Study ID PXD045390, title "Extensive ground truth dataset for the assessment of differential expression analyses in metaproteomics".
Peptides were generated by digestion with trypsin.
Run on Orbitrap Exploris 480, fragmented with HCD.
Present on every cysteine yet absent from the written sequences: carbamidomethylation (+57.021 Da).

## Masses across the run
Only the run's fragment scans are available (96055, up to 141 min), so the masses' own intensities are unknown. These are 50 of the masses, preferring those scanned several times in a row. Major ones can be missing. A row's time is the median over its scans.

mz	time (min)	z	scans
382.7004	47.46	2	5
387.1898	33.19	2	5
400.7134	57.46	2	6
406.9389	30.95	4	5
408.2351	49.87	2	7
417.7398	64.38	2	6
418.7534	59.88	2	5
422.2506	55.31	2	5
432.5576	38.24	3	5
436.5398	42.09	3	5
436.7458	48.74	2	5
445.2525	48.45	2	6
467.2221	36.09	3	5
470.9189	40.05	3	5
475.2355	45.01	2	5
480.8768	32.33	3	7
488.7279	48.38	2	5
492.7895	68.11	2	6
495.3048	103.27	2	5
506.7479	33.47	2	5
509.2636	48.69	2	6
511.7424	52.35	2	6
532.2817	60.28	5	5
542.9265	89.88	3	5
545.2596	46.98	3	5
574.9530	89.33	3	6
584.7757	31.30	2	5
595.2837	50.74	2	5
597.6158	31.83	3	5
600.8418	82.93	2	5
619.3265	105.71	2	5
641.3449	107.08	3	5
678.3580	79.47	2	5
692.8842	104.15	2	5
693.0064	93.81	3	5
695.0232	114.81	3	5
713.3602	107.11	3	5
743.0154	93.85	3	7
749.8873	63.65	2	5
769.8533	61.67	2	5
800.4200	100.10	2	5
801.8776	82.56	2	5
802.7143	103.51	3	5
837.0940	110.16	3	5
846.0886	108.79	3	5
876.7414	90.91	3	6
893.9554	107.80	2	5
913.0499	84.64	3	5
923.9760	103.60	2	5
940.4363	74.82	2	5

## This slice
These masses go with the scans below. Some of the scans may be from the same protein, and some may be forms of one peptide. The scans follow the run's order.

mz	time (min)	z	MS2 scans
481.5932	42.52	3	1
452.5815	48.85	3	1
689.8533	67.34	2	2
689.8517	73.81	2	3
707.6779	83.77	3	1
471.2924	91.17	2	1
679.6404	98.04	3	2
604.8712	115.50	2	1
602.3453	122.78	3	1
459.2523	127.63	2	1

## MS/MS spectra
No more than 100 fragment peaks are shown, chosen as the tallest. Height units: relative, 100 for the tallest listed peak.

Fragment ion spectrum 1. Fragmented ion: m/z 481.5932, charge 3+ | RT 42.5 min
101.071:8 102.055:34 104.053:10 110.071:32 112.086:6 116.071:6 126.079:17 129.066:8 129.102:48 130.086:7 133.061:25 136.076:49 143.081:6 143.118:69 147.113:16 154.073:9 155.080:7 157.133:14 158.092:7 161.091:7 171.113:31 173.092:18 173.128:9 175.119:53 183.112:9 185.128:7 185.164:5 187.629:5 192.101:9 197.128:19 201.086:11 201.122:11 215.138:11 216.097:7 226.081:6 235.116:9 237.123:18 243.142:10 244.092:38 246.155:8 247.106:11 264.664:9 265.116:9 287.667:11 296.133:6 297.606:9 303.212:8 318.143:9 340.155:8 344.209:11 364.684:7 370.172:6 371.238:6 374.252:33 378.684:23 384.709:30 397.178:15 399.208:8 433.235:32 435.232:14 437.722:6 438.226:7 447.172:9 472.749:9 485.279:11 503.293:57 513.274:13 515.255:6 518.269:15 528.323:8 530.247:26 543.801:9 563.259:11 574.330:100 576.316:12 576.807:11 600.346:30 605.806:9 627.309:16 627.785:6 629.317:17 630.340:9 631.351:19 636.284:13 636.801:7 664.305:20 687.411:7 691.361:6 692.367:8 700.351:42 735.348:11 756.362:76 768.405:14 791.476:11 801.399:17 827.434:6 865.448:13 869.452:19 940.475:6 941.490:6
Best match: not identified

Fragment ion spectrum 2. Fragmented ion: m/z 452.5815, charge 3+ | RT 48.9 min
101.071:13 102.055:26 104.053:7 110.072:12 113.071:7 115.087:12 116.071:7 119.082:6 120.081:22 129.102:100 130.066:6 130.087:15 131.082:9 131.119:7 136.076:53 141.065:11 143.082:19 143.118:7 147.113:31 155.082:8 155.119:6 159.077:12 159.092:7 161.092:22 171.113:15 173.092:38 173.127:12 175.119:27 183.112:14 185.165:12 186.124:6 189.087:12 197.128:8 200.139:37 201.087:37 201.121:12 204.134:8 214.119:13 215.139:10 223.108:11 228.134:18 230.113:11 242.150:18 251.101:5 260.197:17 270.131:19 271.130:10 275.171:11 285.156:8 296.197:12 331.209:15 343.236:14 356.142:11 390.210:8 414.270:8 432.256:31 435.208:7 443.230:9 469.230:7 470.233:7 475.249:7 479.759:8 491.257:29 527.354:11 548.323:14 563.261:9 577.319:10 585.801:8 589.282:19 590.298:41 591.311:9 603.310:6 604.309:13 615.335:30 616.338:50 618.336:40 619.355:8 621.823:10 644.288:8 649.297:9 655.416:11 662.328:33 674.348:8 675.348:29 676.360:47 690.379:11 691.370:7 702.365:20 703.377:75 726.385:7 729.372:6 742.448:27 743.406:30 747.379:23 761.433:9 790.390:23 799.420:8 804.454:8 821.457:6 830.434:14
Best match: LGAGNLSPVDREK
Reliability: 0.85
Alternatives: something else - 0.15
Source protein: Outer membrane protein (pRL110265, Q1M6C2, Rhizobium johnstonii)
Interpreted peaks: 147.113 y1 | 432.256 y3 | 743.406 y6 | 830.434 y7 | 621.823 y12²⁺ | 171.113 b2 | 242.150 b3 | 129.102 y1-H2O | 130.087 y1-NH3 | 130.066 y2-NH3²⁺ | 726.385 y6-NH3 | 143.118 a2 | 102.055 E immonium

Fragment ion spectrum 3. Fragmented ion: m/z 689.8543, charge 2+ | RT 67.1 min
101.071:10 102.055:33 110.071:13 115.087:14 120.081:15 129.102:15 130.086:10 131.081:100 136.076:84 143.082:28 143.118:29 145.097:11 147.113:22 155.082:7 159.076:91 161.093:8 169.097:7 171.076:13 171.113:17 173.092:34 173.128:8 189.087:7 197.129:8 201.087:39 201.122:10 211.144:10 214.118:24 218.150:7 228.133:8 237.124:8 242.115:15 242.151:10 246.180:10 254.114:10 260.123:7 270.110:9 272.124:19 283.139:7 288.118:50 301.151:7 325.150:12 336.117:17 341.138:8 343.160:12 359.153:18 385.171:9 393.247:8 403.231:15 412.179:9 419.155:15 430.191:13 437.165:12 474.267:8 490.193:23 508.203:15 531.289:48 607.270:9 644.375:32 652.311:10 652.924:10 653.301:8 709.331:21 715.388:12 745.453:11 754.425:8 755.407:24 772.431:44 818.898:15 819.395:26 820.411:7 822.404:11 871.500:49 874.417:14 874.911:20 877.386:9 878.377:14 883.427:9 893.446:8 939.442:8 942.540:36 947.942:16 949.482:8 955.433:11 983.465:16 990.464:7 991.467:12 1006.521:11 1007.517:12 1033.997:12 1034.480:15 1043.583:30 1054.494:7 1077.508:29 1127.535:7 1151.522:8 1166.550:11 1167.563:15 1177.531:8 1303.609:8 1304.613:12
Best match: M(+15.99)STTALQRPETK
Reliability: 0.40
Alternatives: something else - 0.60
Source protein: RimJ/RimL family protein N-acetyltransferase (GGE66_004922, A0A7W9ZW56, Rhizobium leguminosarum), if the peptide is right
Interpreted peaks: 147.113 y1 | 871.500 y7 | 942.540 y8 | 1043.583 y9 | 336.117 b3 | 437.165 b4 | 508.203 b5 | 129.102 y1-H2O | 130.086 y1-NH3 | 171.076 b2-CH4SO | 272.124 b3-CH4SO | 419.155 b4-H2O | 490.193 b5-H2O | 101.071 Q immonium | 102.055 E immonium
Probably mixed in: SAEAAAVSTAEQGYLHCGPHGAGHFVK (4+, m/z 688.83): 159.076 b2 | 246.180 y2 | 288.118 b3 | 393.247 y3 | 430.191 b5 | 715.388 y7 | 1006.521 y10 | 1166.550 y11 | 1303.609 y12

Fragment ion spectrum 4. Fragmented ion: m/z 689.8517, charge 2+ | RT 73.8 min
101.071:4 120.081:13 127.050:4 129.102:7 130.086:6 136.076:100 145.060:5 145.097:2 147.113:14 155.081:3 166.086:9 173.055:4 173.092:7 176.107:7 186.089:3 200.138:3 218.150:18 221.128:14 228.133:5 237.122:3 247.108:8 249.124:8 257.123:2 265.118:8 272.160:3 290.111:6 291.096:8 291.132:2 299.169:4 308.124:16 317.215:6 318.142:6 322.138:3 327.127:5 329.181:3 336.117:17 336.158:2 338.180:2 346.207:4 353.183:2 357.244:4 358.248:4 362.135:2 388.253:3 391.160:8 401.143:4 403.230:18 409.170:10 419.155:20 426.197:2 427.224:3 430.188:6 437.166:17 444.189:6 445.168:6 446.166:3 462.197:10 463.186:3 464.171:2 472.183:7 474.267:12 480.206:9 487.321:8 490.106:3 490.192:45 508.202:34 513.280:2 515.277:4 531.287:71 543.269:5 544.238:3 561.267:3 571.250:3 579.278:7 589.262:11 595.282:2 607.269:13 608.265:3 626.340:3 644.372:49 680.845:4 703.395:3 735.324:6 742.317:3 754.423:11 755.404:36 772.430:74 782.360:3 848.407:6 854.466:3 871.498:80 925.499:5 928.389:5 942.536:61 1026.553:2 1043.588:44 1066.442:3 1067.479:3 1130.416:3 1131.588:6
Best match: M(+15.99)STTALQRPETK
Reliability: 0.25
Alternatives: something else - 0.75
Source protein: RimJ/RimL family protein N-acetyltransferase (GGE66_004922, A0A7W9ZW56, Rhizobium leguminosarum), if the peptide is right
Interpreted peaks: 147.113 y1 | 871.498 y7 | 942.536 y8 | 1043.588 y9 | 336.117 b3 | 437.166 b4 | 508.202 b5 | 129.102 y1-H2O | 130.086 y1-NH3 | 854.466 y7-NH3 | 925.499 y8-NH3 | 1026.553 y9-NH3 | 513.280 y9-H2O²⁺ | 419.155 b4-H2O | 490.192 b5-H2O | 308.124 a3 | 680.845 prec-H2O²⁺ | 101.071 Q immonium

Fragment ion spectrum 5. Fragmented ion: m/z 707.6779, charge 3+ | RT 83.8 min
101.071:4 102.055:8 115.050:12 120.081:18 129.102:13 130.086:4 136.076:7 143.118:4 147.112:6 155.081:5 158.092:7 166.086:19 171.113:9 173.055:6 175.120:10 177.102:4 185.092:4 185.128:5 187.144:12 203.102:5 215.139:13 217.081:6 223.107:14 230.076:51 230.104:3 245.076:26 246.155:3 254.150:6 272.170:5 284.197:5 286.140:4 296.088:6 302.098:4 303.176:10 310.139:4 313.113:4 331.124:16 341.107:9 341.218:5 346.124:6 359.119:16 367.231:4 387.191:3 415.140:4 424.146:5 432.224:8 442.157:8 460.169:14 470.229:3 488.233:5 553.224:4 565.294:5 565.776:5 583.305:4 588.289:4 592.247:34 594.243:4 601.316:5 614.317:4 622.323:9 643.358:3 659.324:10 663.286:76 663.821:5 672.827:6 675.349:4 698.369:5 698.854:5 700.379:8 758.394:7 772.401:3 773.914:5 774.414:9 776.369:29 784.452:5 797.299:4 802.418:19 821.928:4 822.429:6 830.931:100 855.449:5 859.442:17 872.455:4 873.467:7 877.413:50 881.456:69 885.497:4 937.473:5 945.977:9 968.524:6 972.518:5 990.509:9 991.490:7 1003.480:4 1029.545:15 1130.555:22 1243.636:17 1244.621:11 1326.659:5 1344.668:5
Best match: unidentified
Seems to contain ions of: VALTGLTVAEHFR (2+, m/z 707.39): 171.113 b2 | 175.120 y1 | 284.197 b3 | 588.289 y4 | 659.324 y5 | 758.394 y6 | 859.442 y7 | 1029.545 y9

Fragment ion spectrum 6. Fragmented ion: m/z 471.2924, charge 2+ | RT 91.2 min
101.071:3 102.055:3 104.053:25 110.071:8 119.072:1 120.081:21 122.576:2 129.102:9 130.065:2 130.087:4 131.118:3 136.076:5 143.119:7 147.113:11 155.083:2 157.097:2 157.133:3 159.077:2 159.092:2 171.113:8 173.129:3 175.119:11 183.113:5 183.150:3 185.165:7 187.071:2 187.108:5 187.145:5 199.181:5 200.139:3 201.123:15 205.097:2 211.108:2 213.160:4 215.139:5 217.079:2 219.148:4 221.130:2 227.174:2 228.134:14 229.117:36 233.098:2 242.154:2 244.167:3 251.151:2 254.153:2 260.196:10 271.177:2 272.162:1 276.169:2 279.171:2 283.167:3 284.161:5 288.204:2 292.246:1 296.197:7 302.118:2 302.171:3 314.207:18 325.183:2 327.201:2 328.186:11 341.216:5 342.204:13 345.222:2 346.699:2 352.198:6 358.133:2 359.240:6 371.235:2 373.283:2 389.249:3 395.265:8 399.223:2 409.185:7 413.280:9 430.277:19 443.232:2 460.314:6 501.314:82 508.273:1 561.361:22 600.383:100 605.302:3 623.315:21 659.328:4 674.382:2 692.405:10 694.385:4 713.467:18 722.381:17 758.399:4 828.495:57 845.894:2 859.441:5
Best match: no reliable match
Seems to contain ions of: TLHGVDVMTSILK (3+, m/z 471.93): 147.113 y1 | 215.139 b2 | 260.196 y2 | 352.198 b3 | 373.283 y3 | 460.314 y4 | 561.361 y5 | 623.315 b6 | 692.405 y6 | 722.381 b7

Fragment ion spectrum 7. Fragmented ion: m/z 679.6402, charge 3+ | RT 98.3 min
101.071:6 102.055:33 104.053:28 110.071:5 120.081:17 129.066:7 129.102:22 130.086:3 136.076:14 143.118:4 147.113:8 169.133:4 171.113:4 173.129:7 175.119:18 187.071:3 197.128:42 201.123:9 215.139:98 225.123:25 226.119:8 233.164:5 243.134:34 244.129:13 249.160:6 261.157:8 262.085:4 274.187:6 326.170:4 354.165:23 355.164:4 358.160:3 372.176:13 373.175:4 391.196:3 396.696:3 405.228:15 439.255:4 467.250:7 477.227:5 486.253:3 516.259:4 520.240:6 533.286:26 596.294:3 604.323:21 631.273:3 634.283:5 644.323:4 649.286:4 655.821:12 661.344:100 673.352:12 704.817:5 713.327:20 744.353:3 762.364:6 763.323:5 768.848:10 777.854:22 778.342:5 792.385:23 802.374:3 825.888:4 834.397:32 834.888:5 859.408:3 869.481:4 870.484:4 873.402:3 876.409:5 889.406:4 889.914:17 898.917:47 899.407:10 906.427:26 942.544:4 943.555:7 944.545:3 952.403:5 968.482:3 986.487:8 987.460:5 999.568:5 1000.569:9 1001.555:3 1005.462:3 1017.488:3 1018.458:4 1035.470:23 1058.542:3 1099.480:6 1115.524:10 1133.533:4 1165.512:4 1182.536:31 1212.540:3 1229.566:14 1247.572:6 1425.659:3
Best match: no confident match
Seems to contain ions of: EIELEDKFENMGAQMVR (3+, m/z 680.32): 175.119 y1 | 243.134 b2 | 274.187 y2 | 372.176 b3 | 405.228 y3 | 533.286 y4 | 604.323 y5 | 661.344 y6 | 792.385 y7 | 906.427 y8 | 1035.470 y9 | 1133.533 b9 | 1182.536 y10 | 1247.572 b10 | 1425.659 y12

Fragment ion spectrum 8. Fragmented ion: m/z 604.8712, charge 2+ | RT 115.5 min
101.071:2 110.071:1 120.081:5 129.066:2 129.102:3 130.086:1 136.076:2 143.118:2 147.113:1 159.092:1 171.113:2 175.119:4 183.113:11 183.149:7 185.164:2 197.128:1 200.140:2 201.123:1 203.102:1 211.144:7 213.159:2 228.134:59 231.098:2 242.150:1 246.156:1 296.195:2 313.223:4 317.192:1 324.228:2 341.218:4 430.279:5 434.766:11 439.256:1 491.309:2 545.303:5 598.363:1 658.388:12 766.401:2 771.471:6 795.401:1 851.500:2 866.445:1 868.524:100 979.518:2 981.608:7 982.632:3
Best match: GAVLPIIDLAAR
Reliability: 0.99
Source protein: Purine-binding chemotaxis protein CheW (GGE66_001284, A0A7W9ZQ15, Rhizobium leguminosarum)
Interpreted peaks: 175.119 y1 | 246.156 y2 | 317.192 y3 | 430.279 y4 | 545.303 y5 | 658.388 y6 | 771.471 y7 | 868.524 y8 | 434.766 y8²⁺ | 981.608 y9 | 491.309 y9²⁺ | 129.066 b2 | 228.134 b3 | 341.218 b4 | 851.500 y8-NH3 | 101.071 a2 | 200.140 a3 | 313.223 a4 | 143.118 internal AV-CO | 171.113 internal AV | 183.149 internal LP-CO | 185.164 internal VL-CO | 211.144 internal LP | 213.159 internal VL | 324.228 internal LPI | 439.256 internal PIID

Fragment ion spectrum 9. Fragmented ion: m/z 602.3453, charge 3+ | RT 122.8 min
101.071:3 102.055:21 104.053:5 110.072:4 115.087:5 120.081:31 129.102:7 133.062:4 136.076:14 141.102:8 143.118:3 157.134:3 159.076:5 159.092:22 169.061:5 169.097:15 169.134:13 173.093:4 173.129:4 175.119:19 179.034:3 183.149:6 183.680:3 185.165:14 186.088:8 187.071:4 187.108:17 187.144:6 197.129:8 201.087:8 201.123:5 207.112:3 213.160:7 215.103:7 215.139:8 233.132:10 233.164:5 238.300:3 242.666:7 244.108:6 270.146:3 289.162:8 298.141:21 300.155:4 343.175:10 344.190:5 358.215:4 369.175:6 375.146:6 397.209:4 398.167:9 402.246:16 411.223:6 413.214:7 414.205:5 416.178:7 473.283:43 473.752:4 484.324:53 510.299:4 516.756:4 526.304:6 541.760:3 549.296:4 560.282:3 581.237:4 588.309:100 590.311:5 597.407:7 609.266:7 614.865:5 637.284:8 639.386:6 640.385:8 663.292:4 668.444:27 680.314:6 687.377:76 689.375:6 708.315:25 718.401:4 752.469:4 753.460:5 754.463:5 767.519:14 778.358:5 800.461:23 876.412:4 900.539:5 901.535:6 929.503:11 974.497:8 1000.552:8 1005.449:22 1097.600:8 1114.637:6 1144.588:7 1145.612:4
Best match: M(+15.99)LVLDVILVYEVLNR
Reliability: 0.55
Alternatives: something else - 0.45
Source protein: Uncharacterized protein (CHLRE_09g400300v5, A0A2K3DCV9, Chlamydomonas reinhardtii), if the peptide is right
Interpreted peaks: 175.119 y1 | 289.162 y2 | 402.246 y3 | 397.209 y6²⁺ | 473.283 b4 | 588.309 b5 | 687.377 b6 | 800.461 b7 | 197.129 b2-CH4SO | 233.132 a2 | 102.055 E immonium | 104.053 M immonium | 136.076 Y immonium

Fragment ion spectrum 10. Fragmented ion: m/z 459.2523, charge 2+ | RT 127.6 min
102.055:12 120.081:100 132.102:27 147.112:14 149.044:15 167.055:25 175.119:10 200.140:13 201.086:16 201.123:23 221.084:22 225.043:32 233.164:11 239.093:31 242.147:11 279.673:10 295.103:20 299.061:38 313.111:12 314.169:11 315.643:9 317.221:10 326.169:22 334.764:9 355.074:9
Best match: no reliable match

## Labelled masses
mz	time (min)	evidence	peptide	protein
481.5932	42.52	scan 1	no label	-
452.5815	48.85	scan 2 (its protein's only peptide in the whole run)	LGAGNLSPVDREK	Outer membrane protein (Q1M6C2) (rests on one peptide)
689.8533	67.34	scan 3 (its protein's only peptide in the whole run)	M(+15.99)STTALQRPETK (only a guess)	RimJ/RimL family protein N-acetyltransferase (A0A7W9ZW56), if the peptide is right (rests on one peptide)
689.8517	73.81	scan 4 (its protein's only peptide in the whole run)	M(+15.99)STTALQRPETK (only a guess)	RimJ/RimL family protein N-acetyltransferase (A0A7W9ZW56), if the peptide is right (rests on one peptide)
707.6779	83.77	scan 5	no label	-
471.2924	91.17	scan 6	no label	-
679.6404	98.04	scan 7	no label	-
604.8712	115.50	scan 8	GAVLPIIDLAAR	Purine-binding chemotaxis protein CheW (A0A7W9ZQ15)
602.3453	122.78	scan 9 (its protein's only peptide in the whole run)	M(+15.99)LVLDVILVYEVLNR (uncertain)	Uncharacterized protein (A0A2K3DCV9), if the peptide is right (rests on one peptide)
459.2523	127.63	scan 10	no label	-